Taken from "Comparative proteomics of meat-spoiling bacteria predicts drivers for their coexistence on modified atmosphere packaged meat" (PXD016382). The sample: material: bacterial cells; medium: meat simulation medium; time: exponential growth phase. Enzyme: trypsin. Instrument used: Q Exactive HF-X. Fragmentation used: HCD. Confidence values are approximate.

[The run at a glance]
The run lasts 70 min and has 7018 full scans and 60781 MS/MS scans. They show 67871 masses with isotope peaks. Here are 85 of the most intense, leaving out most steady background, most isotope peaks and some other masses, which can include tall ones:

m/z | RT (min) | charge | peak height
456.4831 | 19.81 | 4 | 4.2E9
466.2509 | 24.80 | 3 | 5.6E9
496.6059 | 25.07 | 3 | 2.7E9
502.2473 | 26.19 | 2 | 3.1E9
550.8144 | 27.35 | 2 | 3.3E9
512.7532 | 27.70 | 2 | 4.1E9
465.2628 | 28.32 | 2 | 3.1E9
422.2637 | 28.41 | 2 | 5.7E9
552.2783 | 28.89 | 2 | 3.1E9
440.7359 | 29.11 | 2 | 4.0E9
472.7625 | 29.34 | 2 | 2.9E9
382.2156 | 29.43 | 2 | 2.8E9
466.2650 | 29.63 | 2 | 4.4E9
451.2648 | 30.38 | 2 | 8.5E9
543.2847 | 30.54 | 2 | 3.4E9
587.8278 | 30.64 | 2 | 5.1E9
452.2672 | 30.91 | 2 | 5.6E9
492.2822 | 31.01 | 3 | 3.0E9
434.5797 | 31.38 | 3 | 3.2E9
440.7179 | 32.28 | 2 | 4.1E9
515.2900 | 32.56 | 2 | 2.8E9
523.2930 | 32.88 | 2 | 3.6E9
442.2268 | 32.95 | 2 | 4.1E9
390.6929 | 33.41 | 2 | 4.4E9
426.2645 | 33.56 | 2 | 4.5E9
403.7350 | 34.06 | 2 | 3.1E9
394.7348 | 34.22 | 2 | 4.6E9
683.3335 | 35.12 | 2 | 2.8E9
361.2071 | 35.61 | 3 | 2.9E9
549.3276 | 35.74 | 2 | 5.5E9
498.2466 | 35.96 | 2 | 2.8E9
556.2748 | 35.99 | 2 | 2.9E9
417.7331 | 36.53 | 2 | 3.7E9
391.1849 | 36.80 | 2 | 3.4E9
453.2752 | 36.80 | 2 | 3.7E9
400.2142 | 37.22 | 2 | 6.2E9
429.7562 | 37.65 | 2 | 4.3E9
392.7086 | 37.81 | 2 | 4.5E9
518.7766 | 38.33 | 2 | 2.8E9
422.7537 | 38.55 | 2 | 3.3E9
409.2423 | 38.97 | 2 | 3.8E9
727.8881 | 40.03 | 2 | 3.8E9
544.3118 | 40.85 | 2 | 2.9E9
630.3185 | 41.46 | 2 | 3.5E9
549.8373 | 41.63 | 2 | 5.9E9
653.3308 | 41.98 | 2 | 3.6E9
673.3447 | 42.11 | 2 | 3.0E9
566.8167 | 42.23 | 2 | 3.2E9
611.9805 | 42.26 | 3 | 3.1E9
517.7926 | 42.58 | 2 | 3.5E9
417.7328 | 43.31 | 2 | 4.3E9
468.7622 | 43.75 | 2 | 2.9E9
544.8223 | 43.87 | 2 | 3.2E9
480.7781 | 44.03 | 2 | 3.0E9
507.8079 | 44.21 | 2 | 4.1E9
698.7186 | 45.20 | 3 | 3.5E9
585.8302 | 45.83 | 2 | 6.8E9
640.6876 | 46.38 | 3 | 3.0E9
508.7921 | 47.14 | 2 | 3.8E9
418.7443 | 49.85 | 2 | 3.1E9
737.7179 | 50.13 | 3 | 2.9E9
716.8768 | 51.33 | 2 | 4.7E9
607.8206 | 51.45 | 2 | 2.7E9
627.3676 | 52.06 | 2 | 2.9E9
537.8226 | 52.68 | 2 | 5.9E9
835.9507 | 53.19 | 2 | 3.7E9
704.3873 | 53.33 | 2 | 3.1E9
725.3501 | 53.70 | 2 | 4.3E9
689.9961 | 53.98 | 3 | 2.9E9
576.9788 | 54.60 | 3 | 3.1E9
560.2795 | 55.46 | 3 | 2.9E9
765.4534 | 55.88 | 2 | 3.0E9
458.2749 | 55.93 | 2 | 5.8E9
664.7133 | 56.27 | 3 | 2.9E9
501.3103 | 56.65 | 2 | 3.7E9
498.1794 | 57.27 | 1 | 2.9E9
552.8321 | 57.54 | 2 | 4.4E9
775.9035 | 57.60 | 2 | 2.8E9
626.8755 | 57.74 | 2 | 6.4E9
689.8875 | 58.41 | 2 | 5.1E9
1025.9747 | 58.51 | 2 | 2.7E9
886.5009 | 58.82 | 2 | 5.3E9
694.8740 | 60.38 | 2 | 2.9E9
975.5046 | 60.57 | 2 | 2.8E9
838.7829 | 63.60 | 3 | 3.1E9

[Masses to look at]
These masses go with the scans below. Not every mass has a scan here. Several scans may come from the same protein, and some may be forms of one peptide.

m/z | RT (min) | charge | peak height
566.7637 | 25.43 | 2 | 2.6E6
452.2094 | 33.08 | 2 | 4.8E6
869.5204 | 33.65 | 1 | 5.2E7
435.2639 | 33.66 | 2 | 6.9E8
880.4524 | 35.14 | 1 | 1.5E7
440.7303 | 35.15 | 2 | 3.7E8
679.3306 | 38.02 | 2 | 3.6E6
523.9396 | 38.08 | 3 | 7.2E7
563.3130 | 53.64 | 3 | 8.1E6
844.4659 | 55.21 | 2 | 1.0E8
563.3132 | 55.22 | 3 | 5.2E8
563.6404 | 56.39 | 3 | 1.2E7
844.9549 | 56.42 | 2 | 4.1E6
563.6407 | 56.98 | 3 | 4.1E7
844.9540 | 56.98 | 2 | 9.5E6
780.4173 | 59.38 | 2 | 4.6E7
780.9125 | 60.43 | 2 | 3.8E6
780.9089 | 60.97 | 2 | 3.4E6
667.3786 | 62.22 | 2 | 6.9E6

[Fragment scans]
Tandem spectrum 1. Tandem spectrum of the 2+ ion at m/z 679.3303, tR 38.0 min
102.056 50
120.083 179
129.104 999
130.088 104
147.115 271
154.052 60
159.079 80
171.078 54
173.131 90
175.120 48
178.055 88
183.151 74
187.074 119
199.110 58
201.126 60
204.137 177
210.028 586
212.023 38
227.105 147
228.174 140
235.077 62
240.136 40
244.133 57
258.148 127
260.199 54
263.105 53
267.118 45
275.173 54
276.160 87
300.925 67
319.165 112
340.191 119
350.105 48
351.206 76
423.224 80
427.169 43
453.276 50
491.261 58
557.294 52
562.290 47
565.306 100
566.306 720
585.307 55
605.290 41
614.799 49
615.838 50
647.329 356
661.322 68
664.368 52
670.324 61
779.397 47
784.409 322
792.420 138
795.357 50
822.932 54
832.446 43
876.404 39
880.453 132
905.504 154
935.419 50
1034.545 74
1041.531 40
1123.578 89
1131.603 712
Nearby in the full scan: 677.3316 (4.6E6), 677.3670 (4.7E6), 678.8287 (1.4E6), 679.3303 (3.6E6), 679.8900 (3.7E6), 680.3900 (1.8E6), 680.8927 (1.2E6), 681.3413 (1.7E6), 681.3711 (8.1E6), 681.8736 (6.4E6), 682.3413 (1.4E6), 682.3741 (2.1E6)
Matches:
1. SM(+15.99)DKTDVAAFEK (confident, 99%)
Source protein: PTS system mannose-specific EIIAB component (KII88_09040, A0AB35G189)
Assignments: 102.06 is Imm-E, 120.08 is Imm-F, 129.10 is y1-H2O+, 130.09 is y1-NH3+, 147.12 is y1+, 171.08 is b2-CH4SO+, 235.08 is b2+, 258.15 is y2-H2O+, 276.16 is y2+, 350.11 is b3+, 423.22 is y3+, 562.29 is y10++, 565.31 is y5+, 647.33 is precursor-CH4SO++, 664.37 is y6+, 670.32 is precursor-H2O++, 779.40 is y7+, 880.45 is y8+, 935.42 is b9+, 1123.58 is y10+

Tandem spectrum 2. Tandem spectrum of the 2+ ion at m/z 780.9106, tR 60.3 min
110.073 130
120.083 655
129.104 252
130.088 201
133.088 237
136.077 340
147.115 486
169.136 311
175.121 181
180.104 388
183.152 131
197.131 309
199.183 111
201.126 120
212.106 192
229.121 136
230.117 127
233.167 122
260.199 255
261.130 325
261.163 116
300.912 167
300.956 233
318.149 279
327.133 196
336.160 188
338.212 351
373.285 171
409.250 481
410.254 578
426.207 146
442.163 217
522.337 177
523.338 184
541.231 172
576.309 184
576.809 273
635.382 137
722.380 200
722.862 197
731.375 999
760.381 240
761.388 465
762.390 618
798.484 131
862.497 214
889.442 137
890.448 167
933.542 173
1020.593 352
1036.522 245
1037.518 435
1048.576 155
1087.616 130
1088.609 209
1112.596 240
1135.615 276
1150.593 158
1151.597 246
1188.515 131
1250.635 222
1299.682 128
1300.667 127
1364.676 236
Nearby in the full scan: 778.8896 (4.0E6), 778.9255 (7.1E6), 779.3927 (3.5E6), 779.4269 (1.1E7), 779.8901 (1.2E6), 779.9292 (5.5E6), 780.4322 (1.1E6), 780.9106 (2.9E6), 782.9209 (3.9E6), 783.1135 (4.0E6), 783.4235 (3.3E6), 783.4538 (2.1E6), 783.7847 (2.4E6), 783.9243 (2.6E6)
Matches:
1. VPNDN(+0.98)SANLFDLIK (confident, 99%)
Source protein: PTS system mannose-specific EIIAB component (KII88_09040, A0AB35G189)
Assignments: 120.08 is Imm-F, 129.10 is y1-H2O+, 130.09 is y1-NH3+, 147.12 is y1+, 169.14 is a2+, 197.13 is b2+, 260.20 is y2+, 327.13 is int(PND), 373.29 is y3+, 426.21 is b4+, 442.16 is int(PNDN(+0.98)), 541.23 is b5+, 635.38 is y5+, 722.38 is y13-H2O++, 722.86 is y13-NH3++, 731.38 is y13++, 862.50 is y7+, 933.54 is y8+, 1020.59 is y9+, 1135.62 is y10+, 1188.52 is b11+, 1250.64 is y11+, 1364.68 is y12+

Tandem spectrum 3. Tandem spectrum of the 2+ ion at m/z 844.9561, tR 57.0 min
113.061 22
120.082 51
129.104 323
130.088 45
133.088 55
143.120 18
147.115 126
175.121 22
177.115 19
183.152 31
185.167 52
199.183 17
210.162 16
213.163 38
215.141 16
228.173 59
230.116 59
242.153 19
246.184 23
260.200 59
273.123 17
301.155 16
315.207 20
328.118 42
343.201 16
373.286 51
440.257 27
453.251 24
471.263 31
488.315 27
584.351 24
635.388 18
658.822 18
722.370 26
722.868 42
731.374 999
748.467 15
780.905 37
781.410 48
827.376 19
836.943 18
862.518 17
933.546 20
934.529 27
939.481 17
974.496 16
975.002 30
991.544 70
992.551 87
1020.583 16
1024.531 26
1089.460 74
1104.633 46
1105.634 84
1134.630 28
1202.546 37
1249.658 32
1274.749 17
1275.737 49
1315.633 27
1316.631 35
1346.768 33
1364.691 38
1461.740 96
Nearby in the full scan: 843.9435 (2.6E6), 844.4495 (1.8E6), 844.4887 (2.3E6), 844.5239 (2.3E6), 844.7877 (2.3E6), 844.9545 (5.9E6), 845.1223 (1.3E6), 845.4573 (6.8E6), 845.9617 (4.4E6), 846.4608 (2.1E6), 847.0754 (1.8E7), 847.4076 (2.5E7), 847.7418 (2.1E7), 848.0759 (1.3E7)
Relative to scan 2, this peptide measures about 128.09 Da heavier. Shared peaks include scan 2's y1+, y2+, y3+, y5+, y8+, y9+, y12+ and y13++. Moved by the same mass: that scan's b11+ to 1316.63 (b12+ here).
Matches:
1. KVPN(+0.98)DNSANLFDLIK (confident, 99%)
Source protein: PTS system mannose-specific EIIAB component (KII88_09040, A0AB35G189)
Assignments: 120.08 is Imm-F, 129.10 is y1-H2O+, 130.09 is y1-NH3+, 147.12 is y1+, 210.16 is b2-H2O+, 228.17 is b2+, 260.20 is y2+, 273.12 is int(NSA), 328.12 is int(PN(+0.98)D), 373.29 is y3+, 440.26 is b4+, 488.32 is y4+, 635.39 is y5+, 658.82 is b12++, 722.37 is y13-H2O++, 722.87 is y13-NH3++, 731.37 is y13++, 748.47 is y6+, 780.91 is y14++, 781.41 is y14++ isotope, 862.52 is y7+, 933.55 is y8+, 1020.58 is y9+, 1134.63 is y10+, 1249.66 is y11+, 1316.63 is b12+, 1364.69 is y12+, 1461.74 is y13+

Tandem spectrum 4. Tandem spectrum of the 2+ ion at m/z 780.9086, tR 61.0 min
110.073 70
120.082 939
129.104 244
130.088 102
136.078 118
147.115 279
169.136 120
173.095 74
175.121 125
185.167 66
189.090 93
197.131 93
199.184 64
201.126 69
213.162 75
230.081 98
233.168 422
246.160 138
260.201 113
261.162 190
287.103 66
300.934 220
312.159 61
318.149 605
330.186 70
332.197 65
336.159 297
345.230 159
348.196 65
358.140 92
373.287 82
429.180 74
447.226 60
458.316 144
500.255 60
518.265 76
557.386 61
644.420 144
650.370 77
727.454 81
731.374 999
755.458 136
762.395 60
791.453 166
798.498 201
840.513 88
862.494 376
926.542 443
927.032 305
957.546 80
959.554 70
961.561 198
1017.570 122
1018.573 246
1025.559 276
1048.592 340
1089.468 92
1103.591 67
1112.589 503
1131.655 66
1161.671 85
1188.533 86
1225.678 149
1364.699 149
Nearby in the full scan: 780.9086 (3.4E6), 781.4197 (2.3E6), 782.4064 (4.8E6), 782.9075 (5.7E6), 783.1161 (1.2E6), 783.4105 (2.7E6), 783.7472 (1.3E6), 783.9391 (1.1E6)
Same precursor as scan 2. A modification may sit on another residue here, which would move the fragments between the two sites. Shared peaks include that scan's b2+, b11+, y1+, y2+, y3+, y12+ and y13++.
Matches:
1. VPN(+0.98)DNSANLFDLIK (fairly confident, 85%)
2. VPNDNSAN(+0.98)LFDLIK (doubtful, 5%)
3. VPNDN(+0.98)SANLFDLIK (doubtful, 5%)
Source protein: PTS system mannose-specific EIIAB component (KII88_09040, A0AB35G189)
Assignments (top candidate): 120.08 is Imm-F, 129.10 is y1-H2O+, 130.09 is y1-NH3+, 147.12 is y1+, 169.14 is a2+, 197.13 is b2+, 260.20 is y2+, 312.16 is b3+, 373.29 is y3+, 731.37 is y13++, 1188.53 is b11+, 1364.70 is y12+

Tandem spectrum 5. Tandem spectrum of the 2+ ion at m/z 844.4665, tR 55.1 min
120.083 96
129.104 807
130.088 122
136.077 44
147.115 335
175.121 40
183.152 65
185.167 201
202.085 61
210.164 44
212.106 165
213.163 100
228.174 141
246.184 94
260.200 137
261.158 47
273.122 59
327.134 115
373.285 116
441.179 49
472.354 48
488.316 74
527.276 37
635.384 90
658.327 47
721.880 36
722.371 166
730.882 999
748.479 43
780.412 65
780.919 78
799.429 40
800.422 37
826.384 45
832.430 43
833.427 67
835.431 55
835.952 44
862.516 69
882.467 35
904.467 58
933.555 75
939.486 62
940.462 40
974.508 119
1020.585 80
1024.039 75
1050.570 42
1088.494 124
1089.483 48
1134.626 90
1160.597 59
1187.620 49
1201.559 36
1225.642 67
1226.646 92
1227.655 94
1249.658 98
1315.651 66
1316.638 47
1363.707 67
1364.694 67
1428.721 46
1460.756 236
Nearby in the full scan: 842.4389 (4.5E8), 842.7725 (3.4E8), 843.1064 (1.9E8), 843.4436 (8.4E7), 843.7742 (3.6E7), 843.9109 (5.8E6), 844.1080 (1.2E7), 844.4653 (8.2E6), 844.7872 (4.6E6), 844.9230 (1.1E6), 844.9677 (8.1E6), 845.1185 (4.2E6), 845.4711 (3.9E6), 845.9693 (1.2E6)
Compared with scan 3, this peptide measures about 0.98 Da lighter. The peaks in common include scan 3's y3+, y4+, y5+, y7+, y8+, y9+, y10+ and y11+. Moved by the same mass, divided by the ion's charge: scan 3's b12+ to 1315.65, b12++ to 658.33, y12+ to 1363.71, y13+ to 1460.76, y13++ to 730.88.
Matches:
1. KVPNDNSANLFDLIK (confident, 99%)
Source protein: PTS system mannose-specific EIIAB component (KII88_09040, A0AB35G189)
Assignments: 120.08 is Imm-F, 129.10 is y1-H2O+, 130.09 is y1-NH3+, 147.12 is y1+, 202.09 is int(NS), 210.16 is b2-H2O+, 212.11 is int(PN), 228.17 is b2+, 260.20 is y2+, 273.12 is int(NSA), 327.13 is int(PND), 373.29 is y3+, 441.18 is int(PNDN), 488.32 is y4+, 527.28 is b10++, 635.38 is y5+, 658.33 is b12++, 721.88 is y13-H2O++, 722.37 is y13-NH3++, 730.88 is y13++, 780.41 is y14++, 780.92 is y14++ isotope, 835.95 is precursor-NH3++, 862.52 is y7+, 933.56 is y8+, 940.46 is b9+, 1020.59 is y9+, 1134.63 is y10+, 1249.66 is y11+, 1315.65 is b12+, 1363.71 is y12+, 1428.72 is b13+, 1460.76 is y13+

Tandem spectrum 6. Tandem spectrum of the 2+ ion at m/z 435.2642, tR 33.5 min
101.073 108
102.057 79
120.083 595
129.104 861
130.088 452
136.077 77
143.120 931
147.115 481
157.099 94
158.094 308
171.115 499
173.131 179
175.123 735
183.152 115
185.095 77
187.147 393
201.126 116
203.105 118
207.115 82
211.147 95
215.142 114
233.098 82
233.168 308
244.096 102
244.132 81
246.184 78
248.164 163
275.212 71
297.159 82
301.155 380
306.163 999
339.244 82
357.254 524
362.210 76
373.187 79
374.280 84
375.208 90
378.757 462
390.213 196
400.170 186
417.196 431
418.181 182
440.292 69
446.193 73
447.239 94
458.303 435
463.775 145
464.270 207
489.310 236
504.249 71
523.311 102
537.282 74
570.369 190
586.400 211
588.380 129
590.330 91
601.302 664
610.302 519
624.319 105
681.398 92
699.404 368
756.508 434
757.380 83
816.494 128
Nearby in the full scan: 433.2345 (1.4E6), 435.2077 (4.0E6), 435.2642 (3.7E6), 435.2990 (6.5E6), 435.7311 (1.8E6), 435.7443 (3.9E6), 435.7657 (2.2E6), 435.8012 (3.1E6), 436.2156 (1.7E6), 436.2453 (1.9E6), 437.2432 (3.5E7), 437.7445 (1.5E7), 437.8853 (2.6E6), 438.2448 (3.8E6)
Matches:
1. AVEGGVPIK (confident, 98%)
Source protein: PTS system mannose-specific EIIAB component (KII88_09040, A0AB35G189)
Assignments: 102.06 is Imm-E, 129.10 is y1-H2O+, 130.09 is y1-NH3+, 143.12 is a2+, 147.12 is y1+, 171.12 is b2+, 244.10 is int(EGG), 339.24 is y3-H2O+, 357.25 is y3+, 570.37 is y6+, 681.40 is y7-H2O+

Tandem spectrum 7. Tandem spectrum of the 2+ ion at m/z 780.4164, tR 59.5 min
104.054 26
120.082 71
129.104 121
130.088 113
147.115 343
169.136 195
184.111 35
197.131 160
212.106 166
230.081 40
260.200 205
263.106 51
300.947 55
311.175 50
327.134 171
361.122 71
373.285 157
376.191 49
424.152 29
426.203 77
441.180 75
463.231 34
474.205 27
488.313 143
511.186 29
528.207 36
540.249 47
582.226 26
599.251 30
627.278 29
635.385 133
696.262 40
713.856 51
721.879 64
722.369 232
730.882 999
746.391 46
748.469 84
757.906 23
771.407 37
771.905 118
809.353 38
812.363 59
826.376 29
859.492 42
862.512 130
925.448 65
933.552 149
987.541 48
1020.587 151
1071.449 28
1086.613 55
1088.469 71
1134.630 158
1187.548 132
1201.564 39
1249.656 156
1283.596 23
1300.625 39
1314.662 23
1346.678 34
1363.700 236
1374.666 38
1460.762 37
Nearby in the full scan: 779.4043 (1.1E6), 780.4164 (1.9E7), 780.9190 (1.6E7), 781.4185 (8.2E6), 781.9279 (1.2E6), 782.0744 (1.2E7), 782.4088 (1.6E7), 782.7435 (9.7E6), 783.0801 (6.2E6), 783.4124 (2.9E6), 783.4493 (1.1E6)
Compared with scan 4, the neutral mass is about 0.98 Da lighter. Recurring here: scan 4's b2+, y1+, y2+ and y3+. Moved by the same mass, divided by the ion's charge: that scan's b3+ to 311.18, b11+ to 1187.55, y12+ to 1363.70, y13++ to 730.88.
Matches:
1. VPNDNSANLFDLIK (confident, 99%)
Source protein: PTS system mannose-specific EIIAB component (KII88_09040, A0AB35G189)
Assignments: 120.08 is Imm-F, 129.10 is y1-H2O+, 130.09 is y1-NH3+, 147.12 is y1+, 169.14 is a2+, 184.11 is int(PN-CO), 197.13 is b2+, 212.11 is int(PN), 230.08 is int(ND), 260.20 is y2+, 263.11 is int(FD), 311.18 is b3+, 327.13 is int(PND), 373.29 is y3+, 376.19 is int(LFD), 426.20 is b4+, 441.18 is int(PNDN), 488.31 is y4+, 528.21 is int(PNDNS), 540.25 is b5+, 599.25 is int(PNDNSA), 627.28 is b6+, 635.39 is y5+, 721.88 is y13-H2O++, 722.37 is y13-NH3++, 730.88 is y13++, 748.47 is y6+, 771.41 is precursor-H2O++, 771.91 is precursor-NH3++, 812.36 is b8+, 862.51 is y7+, 925.45 is b9+, 933.55 is y8+, 1020.59 is y9+, 1134.63 is y10+, 1187.55 is b11+, 1249.66 is y11+, 1283.60 is b12-NH3+, 1300.63 is b12+, 1346.68 is y12-NH3+, 1363.70 is y12+, 1460.76 is y13+

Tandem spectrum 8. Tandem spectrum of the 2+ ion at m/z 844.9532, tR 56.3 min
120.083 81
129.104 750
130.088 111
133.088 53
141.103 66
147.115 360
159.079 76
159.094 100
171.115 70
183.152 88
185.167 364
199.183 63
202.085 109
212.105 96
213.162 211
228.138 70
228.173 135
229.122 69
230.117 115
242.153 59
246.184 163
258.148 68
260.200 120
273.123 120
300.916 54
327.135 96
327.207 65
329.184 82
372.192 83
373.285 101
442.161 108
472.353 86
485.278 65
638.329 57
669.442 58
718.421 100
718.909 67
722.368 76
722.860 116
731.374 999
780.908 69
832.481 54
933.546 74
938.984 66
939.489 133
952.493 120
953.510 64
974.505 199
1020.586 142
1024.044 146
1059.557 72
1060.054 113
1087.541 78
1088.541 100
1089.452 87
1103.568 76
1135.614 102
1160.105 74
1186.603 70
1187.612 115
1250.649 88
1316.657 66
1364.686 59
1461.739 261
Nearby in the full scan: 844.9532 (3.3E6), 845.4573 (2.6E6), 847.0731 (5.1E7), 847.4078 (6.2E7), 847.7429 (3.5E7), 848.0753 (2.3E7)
Same precursor as scan 3. A modification may sit on another residue here, which would move the fragments between the two sites. The peaks in common include that scan's y2+, y3+, y8+, y9+, y12+, y13+, y13++ and y14++.
Matches:
1. KVPNDN(+0.98)SANLFDLIK (confident, 98%)
Source protein: PTS system mannose-specific EIIAB component (KII88_09040, A0AB35G189)
Assignments: 120.08 is Imm-F, 129.10 is y1-H2O+, 130.09 is y1-NH3+, 147.12 is y1+, 228.17 is b2+, 260.20 is y2+, 273.12 is int(SAN), 327.14 is int(PND), 373.29 is y3+, 442.16 is int(PNDN(+0.98)), 722.37 is y13-H2O++, 722.86 is y13-NH3++, 731.37 is y13++, 780.91 is y14++, 933.55 is y8+, 1020.59 is y9+, 1135.61 is y10+, 1250.65 is y11+, 1364.69 is y12+, 1461.74 is y13+

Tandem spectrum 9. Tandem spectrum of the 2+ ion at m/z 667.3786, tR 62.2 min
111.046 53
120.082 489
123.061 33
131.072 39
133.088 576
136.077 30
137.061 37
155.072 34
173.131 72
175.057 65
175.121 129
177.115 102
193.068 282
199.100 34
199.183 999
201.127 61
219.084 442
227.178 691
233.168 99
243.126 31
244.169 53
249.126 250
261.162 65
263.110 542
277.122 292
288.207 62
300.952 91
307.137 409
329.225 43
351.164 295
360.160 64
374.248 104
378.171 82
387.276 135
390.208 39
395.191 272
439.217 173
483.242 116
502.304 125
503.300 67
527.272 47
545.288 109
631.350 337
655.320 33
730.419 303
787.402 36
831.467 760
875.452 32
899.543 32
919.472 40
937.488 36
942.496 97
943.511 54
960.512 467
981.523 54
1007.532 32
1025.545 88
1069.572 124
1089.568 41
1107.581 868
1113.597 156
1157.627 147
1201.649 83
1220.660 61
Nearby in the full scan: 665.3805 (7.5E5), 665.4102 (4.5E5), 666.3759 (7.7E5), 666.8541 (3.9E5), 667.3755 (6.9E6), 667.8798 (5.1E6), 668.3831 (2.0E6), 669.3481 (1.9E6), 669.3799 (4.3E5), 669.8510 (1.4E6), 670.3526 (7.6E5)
Matches:
1. LLFETVEDVLR (confident, 99%)
Source protein: PTS system mannose-specific EIIAB component (KII88_09040, A0AB35G189)
Assignments: 120.08 is Imm-F, 173.13 is int(TV-CO), 175.12 is y1+, 199.18 is a2+, 201.13 is int(TV), 227.18 is b2+, 233.17 is int(LF-CO), 249.13 is int(FE-CO), 261.16 is int(LF), 277.12 is int(FE), 288.21 is y2+, 360.16 is int(FET-H2O), 374.25 is b3+, 378.17 is int(FET), 387.28 is y3+, 390.21 is int(LFE), 502.30 is y4+, 545.29 is y9-H2O++, 631.35 is y5+, 730.42 is y6+, 831.47 is y7+, 942.50 is y8-H2O+, 960.51 is y8+, 1089.57 is y9-H2O+, 1107.58 is y9+, 1220.66 is y10+

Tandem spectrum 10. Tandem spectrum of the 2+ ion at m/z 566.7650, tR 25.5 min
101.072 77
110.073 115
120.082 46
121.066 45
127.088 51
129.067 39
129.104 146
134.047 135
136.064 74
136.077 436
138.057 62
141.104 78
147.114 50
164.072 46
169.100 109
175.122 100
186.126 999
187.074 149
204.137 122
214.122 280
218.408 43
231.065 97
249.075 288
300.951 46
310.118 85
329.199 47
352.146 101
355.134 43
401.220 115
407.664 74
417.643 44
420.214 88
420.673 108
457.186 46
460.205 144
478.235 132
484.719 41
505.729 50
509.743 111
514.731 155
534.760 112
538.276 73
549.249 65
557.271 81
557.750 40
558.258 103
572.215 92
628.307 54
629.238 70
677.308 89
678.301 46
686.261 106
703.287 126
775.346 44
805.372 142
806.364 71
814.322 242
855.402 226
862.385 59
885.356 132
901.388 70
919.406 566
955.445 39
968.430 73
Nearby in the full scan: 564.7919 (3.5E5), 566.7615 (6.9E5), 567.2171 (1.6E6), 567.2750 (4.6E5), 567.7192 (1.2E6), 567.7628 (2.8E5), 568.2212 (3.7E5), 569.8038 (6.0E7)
Matches:
1. NVGSM(+15.99)AHSEGK (confident, 99%)
Source protein: PTS system mannose-specific EIIAB component (KII88_09040, A0AB35G189)
Assignments: 110.07 is Imm-H, 129.10 is y1-H2O+, 147.11 is y1+, 186.13 is a2+, 204.14 is y2+, 214.12 is b2+, 420.21 is y4+, 460.21 is y9++, 509.74 is y10++, 534.76 is precursor-CH4SO++, 557.27 is y5+, 557.75 is precursor-H2O++, 558.26 is precursor-NH3++, 628.31 is y6+, 775.35 is y7+, 855.40 is y9-CH4SO+, 862.39 is y8+, 901.39 is y9-H2O+, 919.41 is y9+

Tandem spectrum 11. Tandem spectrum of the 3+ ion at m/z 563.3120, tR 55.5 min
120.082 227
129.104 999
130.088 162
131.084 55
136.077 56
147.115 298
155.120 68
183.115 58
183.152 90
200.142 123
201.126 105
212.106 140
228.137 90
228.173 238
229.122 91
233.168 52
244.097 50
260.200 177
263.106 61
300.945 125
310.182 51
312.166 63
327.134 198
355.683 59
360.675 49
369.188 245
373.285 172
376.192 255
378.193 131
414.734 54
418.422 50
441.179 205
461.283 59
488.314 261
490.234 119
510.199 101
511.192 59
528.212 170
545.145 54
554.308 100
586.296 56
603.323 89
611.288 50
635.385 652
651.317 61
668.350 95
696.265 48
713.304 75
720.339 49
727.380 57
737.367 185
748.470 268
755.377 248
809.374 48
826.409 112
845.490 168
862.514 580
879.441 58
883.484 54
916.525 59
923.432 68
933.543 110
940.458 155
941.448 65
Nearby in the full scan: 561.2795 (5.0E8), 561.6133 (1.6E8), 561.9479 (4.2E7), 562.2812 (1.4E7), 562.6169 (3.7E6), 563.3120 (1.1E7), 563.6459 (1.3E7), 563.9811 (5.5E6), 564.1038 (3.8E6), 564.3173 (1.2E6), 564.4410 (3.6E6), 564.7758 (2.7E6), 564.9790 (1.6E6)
Same neutral mass as scan 5, in a different charge state and at about the same time. The peaks in common include scan 5's b9+, y1+, y2+, y3+, y4+, y5+, y7+ and y8+.
Matches:
1. KVPNDNSANLFDLIK (confident, 99%)
Source protein: PTS system mannose-specific EIIAB component (KII88_09040, A0AB35G189)
Assignments: 120.08 is Imm-F, 129.10 is y1-H2O+, 130.09 is y1-NH3+, 147.12 is y1+, 200.14 is int(NL-CO), 201.13 is int(DL-CO), 212.11 is int(PN), 228.14 is int(NL), 228.17 is b2+, 229.12 is int(DL), 260.20 is y2+, 263.11 is int(FD), 327.13 is int(PND), 369.19 is b7-H2O++, 373.29 is y3+, 376.19 is int(LFD), 378.19 is b7++, 441.18 is int(PNDN), 488.31 is y4+, 490.23 is int(NLFD), 528.21 is int(PNDNS), 635.39 is y5+, 651.32 is b6-NH3+, 668.35 is b6+, 727.38 is a7+, 737.37 is b7-H2O+, 748.47 is y6+, 755.38 is b7+, 826.41 is b8+, 845.49 is y7-NH3+, 862.51 is y7+, 916.53 is y8-NH3+, 923.43 is b9-NH3+, 933.54 is y8+, 940.46 is b9+

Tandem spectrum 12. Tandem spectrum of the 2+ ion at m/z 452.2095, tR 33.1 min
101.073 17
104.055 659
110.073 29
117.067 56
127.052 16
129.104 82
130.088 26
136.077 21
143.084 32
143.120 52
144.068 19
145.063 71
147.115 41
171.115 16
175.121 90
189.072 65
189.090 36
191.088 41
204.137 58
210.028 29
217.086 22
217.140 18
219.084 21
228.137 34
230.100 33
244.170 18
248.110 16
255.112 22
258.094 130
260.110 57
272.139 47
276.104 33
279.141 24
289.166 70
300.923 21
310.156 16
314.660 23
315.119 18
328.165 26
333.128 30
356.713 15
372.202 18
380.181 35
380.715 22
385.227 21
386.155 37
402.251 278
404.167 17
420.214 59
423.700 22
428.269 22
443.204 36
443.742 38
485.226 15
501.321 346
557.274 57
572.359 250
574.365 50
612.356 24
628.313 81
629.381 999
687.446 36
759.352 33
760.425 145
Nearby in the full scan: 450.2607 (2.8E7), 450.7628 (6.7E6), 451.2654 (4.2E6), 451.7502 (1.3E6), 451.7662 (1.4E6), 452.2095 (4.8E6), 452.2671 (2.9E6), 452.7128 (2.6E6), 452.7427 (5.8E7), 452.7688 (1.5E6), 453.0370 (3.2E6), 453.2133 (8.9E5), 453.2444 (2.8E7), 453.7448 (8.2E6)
Compared with scan 10, this peptide measures about 229.11 Da lighter. The peaks in common include scan 10's y1+, y2+, y4+, y5+ and y6+.
Matches:
1. GSMAHSEGK (confident, 99%)
Source protein: PTS system mannose-specific EIIAB component (KII88_09040, A0AB35G189)
Assignments: 104.06 is Imm-M, 110.07 is Imm-H, 117.07 is a2+, 127.05 is b2-H2O+, 129.10 is y1-H2O+, 130.09 is y1-NH3+, 145.06 is b2+, 147.12 is y1+, 204.14 is y2+, 248.11 is a3+, 258.09 is b3-H2O+, 276.10 is b3+, 279.14 is y5++, 314.66 is y6++, 380.18 is y7++, 420.21 is y4+, 423.70 is y8++, 443.20 is precursor-H2O++, 557.27 is y5+, 628.31 is y6+, 759.35 is y7+

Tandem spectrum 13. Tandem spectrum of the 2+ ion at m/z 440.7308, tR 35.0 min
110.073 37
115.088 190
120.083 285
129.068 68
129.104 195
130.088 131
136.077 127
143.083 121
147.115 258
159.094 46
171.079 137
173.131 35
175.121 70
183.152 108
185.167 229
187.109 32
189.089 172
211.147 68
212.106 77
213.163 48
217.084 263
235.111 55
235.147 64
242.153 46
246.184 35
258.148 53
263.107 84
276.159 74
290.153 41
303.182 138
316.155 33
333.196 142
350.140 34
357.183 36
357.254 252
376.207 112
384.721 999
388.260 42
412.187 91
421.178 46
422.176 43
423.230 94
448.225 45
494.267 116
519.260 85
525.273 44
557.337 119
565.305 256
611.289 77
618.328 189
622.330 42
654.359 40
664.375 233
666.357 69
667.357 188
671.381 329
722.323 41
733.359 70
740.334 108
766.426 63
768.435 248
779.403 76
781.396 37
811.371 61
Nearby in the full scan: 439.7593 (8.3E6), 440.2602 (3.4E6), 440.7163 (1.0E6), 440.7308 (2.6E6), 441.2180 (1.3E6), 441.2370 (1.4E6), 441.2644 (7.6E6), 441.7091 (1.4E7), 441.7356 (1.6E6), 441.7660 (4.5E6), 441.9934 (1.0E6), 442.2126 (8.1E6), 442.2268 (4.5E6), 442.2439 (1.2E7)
Relative to scan 1, this peptide measures about 477.20 Da lighter. Shared peaks include scan 1's y1+, y2+, y3+, y5+, y6+ and y7+.
Matches:
1. TDVAAFEK (confident, 99%)
Source protein: PTS system mannose-specific EIIAB component (KII88_09040, A0AB35G189)
Assignments: 120.08 is Imm-F, 129.10 is y1-H2O+, 130.09 is y1-NH3+, 147.12 is y1+, 189.09 is a2+, 217.08 is b2+, 242.15 is int(VAA), 258.15 is y2-H2O+, 276.16 is y2+, 290.15 is int(AAF), 316.16 is b3+, 357.18 is int(DVAA), 423.23 is y3+, 494.27 is y4+, 565.31 is y5+, 664.38 is y6+, 779.40 is y7+

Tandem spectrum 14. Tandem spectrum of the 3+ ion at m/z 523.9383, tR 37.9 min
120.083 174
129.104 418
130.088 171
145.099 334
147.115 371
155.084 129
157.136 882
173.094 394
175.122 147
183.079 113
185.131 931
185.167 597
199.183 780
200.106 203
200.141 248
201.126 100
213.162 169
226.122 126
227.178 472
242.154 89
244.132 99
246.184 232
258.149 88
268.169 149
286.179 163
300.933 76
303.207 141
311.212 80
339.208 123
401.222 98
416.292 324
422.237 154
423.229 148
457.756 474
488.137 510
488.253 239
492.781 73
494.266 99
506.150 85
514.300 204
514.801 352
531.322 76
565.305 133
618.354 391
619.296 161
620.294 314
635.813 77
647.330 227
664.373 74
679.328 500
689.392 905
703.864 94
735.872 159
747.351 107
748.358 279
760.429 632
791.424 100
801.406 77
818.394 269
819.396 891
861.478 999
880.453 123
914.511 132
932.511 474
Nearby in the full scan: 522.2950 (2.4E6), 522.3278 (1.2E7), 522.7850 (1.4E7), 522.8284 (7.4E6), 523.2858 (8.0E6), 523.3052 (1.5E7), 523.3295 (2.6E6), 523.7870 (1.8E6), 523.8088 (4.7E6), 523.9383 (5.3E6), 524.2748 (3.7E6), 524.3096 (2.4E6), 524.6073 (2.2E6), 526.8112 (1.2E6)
Against scan 1, the neutral mass is about 212.15 Da heavier. Shared peaks include scan 1's y1+, y3+, y5+, y6+ and y8+.
Matches:
1. VLSM(+15.99)DKTDVAAFEK (confident, 99%)
Source protein: PTS system mannose-specific EIIAB component (KII88_09040, A0AB35G189)
Assignments: 120.08 is Imm-F, 129.10 is y1-H2O+, 130.09 is y1-NH3+, 147.12 is y1+, 185.17 is a2+, 213.16 is b2+, 258.15 is y2-H2O+, 423.23 is y3+, 494.27 is y4+, 565.31 is y5+, 635.81 is y11++, 647.33 is y12-CH4SO++, 664.37 is y6+, 679.33 is y12++, 735.87 is y13++, 880.45 is y8+

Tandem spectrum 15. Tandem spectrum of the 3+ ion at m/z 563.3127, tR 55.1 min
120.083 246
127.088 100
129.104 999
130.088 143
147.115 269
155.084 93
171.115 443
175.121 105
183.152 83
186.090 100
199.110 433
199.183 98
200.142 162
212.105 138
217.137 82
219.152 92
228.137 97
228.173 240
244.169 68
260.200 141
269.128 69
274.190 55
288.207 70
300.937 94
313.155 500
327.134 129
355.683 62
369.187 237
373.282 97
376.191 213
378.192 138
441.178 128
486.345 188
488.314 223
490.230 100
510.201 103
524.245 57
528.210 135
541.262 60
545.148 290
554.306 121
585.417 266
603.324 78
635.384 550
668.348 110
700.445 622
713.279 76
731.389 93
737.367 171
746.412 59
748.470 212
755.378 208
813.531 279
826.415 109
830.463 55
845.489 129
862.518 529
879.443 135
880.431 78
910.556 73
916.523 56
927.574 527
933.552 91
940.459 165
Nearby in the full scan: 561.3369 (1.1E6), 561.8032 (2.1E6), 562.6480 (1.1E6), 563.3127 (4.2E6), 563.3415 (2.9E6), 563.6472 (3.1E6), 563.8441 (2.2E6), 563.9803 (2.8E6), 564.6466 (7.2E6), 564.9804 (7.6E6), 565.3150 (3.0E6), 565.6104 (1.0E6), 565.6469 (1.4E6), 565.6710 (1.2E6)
The same precursor as scan 11 and at about the same time. Recurring here: scan 11's y1+, y2+, y3+, y4+, y5+, y6+, y7+ and y8+.
Matches:
1. KVPNDNSANLFDLIK (confident, 99%)
Source protein: PTS system mannose-specific EIIAB component (KII88_09040, A0AB35G189)
Assignments: 120.08 is Imm-F, 129.10 is y1-H2O+, 130.09 is y1-NH3+, 147.12 is y1+, 228.17 is b2+, 260.20 is y2+, 327.13 is int(PND), 369.19 is b7-H2O++, 373.28 is y3+, 376.19 is int(LFD), 378.19 is b7++, 441.18 is int(PNDN), 488.31 is y4+, 528.21 is int(PNDNS), 635.38 is y5+, 668.35 is b6+, 737.37 is b7-H2O+, 748.47 is y6+, 755.38 is b7+, 826.42 is b8+, 845.49 is y7-NH3+, 862.52 is y7+, 916.52 is y8-NH3+, 933.55 is y8+, 940.46 is b9+

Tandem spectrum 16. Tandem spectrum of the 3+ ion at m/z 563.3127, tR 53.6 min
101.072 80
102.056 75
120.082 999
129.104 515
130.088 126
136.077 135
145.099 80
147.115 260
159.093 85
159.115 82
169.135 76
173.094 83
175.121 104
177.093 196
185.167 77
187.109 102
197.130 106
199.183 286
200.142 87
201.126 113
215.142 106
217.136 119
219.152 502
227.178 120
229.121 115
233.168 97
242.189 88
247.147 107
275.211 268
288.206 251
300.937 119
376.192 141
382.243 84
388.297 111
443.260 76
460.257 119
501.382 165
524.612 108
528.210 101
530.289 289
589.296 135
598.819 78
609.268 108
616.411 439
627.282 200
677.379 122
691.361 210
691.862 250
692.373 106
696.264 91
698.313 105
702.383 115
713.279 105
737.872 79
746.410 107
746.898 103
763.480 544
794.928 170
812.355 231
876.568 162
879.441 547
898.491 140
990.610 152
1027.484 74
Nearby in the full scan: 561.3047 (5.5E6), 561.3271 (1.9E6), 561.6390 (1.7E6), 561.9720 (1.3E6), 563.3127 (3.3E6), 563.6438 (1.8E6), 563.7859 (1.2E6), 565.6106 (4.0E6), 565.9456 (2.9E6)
Against scan 7, the neutral mass is about 128.10 Da heavier. The peaks in common include scan 7's b2+, b6+, b8+ and y1+. Shifted by that mass: that scan's y2+ to 388.30 (y3+ here), y3+ to 501.38 (y4+ here), y4+ to 616.41 (y5+ here), y5+ to 763.48 (y6+ here), y6+ to 876.57 (y7+ here).
Matches:
1. VPNDNSANLFDLIKK (confident, 99%)
Source protein: PTS system mannose-specific EIIAB component (KII88_09040, A0AB35G189)
Assignments: 120.08 is Imm-F, 129.10 is y1-H2O+, 130.09 is y1-NH3+, 147.12 is y1+, 169.14 is a2+, 197.13 is b2+, 275.21 is y2+, 376.19 is int(LFD), 382.24 is y6++, 388.30 is y3+, 501.38 is y4+, 528.21 is int(PNDNS), 530.29 is y14+++, 609.27 is b6-H2O+, 616.41 is y5+, 627.28 is b6+, 698.31 is b7+, 763.48 is y6+, 794.93 is y14++, 812.36 is b8+, 876.57 is y7+, 990.61 is y8+

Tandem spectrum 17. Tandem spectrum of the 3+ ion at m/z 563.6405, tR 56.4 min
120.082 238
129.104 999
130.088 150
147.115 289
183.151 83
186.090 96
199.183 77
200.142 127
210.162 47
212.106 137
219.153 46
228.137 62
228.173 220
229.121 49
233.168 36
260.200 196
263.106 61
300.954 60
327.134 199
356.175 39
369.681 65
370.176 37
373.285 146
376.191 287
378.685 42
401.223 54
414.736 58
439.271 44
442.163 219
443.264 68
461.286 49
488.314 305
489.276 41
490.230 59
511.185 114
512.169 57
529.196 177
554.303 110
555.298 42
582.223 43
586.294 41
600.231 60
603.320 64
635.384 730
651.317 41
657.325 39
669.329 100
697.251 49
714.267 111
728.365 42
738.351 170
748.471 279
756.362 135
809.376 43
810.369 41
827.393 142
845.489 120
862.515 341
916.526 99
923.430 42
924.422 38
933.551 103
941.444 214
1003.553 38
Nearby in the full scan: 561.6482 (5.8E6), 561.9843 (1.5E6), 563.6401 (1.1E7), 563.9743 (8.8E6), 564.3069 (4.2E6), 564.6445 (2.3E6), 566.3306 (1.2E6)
The same neutral mass as scan 3, at another charge. A modification may sit on another residue here, which would move the fragments between the two sites. Recurring here: scan 3's y1+, y2+, y3+, y4+, y5+, y6+, y7+ and y8+.
Matches:
1. KVPNDN(+0.98)SANLFDLIK (confident, 98%)
Source protein: PTS system mannose-specific EIIAB component (KII88_09040, A0AB35G189)
Assignments: 120.08 is Imm-F, 129.10 is y1-H2O+, 130.09 is y1-NH3+, 147.12 is y1+, 186.09 is int(AN), 200.14 is int(NL-CO), 210.16 is b2-H2O+, 212.11 is int(PN), 228.14 is int(NL), 228.17 is b2+, 229.12 is int(DL), 260.20 is y2+, 263.11 is int(FD), 327.13 is int(PND), 369.68 is b7-H2O++, 373.29 is y3+, 376.19 is int(LFD), 378.69 is b7++, 439.27 is b4+, 442.16 is int(PNDN(+0.98)), 488.31 is y4+, 489.28 is int(LFDL), 529.20 is int(PNDN(+0.98)S), 554.30 is b5+, 600.23 is int(PNDN(+0.98)SA), 635.38 is y5+, 651.32 is b6-H2O+, 669.33 is b6+, 728.37 is a7+, 738.35 is b7-H2O+, 748.47 is y6+, 756.36 is b7+, 810.37 is b8-NH3+, 827.39 is b8+, 845.49 is y7-NH3+, 862.52 is y7+, 916.53 is y8-NH3+, 923.43 is b9-H2O+, 924.42 is b9-NH3+, 933.55 is y8+, 941.44 is b9+, 1003.55 is y9-NH3+

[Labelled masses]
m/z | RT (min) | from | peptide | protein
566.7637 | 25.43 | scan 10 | NVGSM(+15.99)AHSEGK | PTS system mannose-specific EIIAB component (A0AB35G189)
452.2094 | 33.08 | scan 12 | GSMAHSEGK | PTS system mannose-specific EIIAB component (A0AB35G189)
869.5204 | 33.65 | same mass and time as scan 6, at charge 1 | AVEGGVPIK | PTS system mannose-specific EIIAB component (A0AB35G189)
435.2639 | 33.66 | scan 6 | AVEGGVPIK | PTS system mannose-specific EIIAB component (A0AB35G189)
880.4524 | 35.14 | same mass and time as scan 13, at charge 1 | TDVAAFEK | PTS system mannose-specific EIIAB component (A0AB35G189)
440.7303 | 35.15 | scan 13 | TDVAAFEK | PTS system mannose-specific EIIAB component (A0AB35G189)
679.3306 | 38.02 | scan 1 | SM(+15.99)DKTDVAAFEK | PTS system mannose-specific EIIAB component (A0AB35G189)
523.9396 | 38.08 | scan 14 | VLSM(+15.99)DKTDVAAFEK | PTS system mannose-specific EIIAB component (A0AB35G189)
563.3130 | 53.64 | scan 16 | VPNDNSANLFDLIKK | PTS system mannose-specific EIIAB component (A0AB35G189)
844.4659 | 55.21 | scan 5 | KVPNDNSANLFDLIK | PTS system mannose-specific EIIAB component (A0AB35G189)
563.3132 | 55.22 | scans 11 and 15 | KVPNDNSANLFDLIK | PTS system mannose-specific EIIAB component (A0AB35G189)
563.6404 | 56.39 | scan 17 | KVPNDN(+0.98)SANLFDLIK | PTS system mannose-specific EIIAB component (A0AB35G189)
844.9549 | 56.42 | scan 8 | KVPNDN(+0.98)SANLFDLIK | PTS system mannose-specific EIIAB component (A0AB35G189)
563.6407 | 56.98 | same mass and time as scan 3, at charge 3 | KVPN(+0.98)DNSANLFDLIK | PTS system mannose-specific EIIAB component (A0AB35G189)
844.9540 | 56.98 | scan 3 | KVPN(+0.98)DNSANLFDLIK | PTS system mannose-specific EIIAB component (A0AB35G189)
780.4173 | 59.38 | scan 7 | VPNDNSANLFDLIK | PTS system mannose-specific EIIAB component (A0AB35G189)
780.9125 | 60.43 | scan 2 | VPNDN(+0.98)SANLFDLIK | PTS system mannose-specific EIIAB component (A0AB35G189)
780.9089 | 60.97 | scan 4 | VPN(+0.98)DNSANLFDLIK (site uncertain) | PTS system mannose-specific EIIAB component (A0AB35G189)
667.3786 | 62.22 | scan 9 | LLFETVEDVLR | PTS system mannose-specific EIIAB component (A0AB35G189)

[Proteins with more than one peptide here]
- Scans 1, 2, 3, 4, 5, 6, 7, 8, 9, 10, 11, 12, 13, 14, 15, 16 and 17: 10 peptides of PTS system mannose-specific EIIAB component (KII88_09040, A0AB35G189). These scans cover residues 234-253, 256-266, 272-285 and 297-312 of its 316 residues.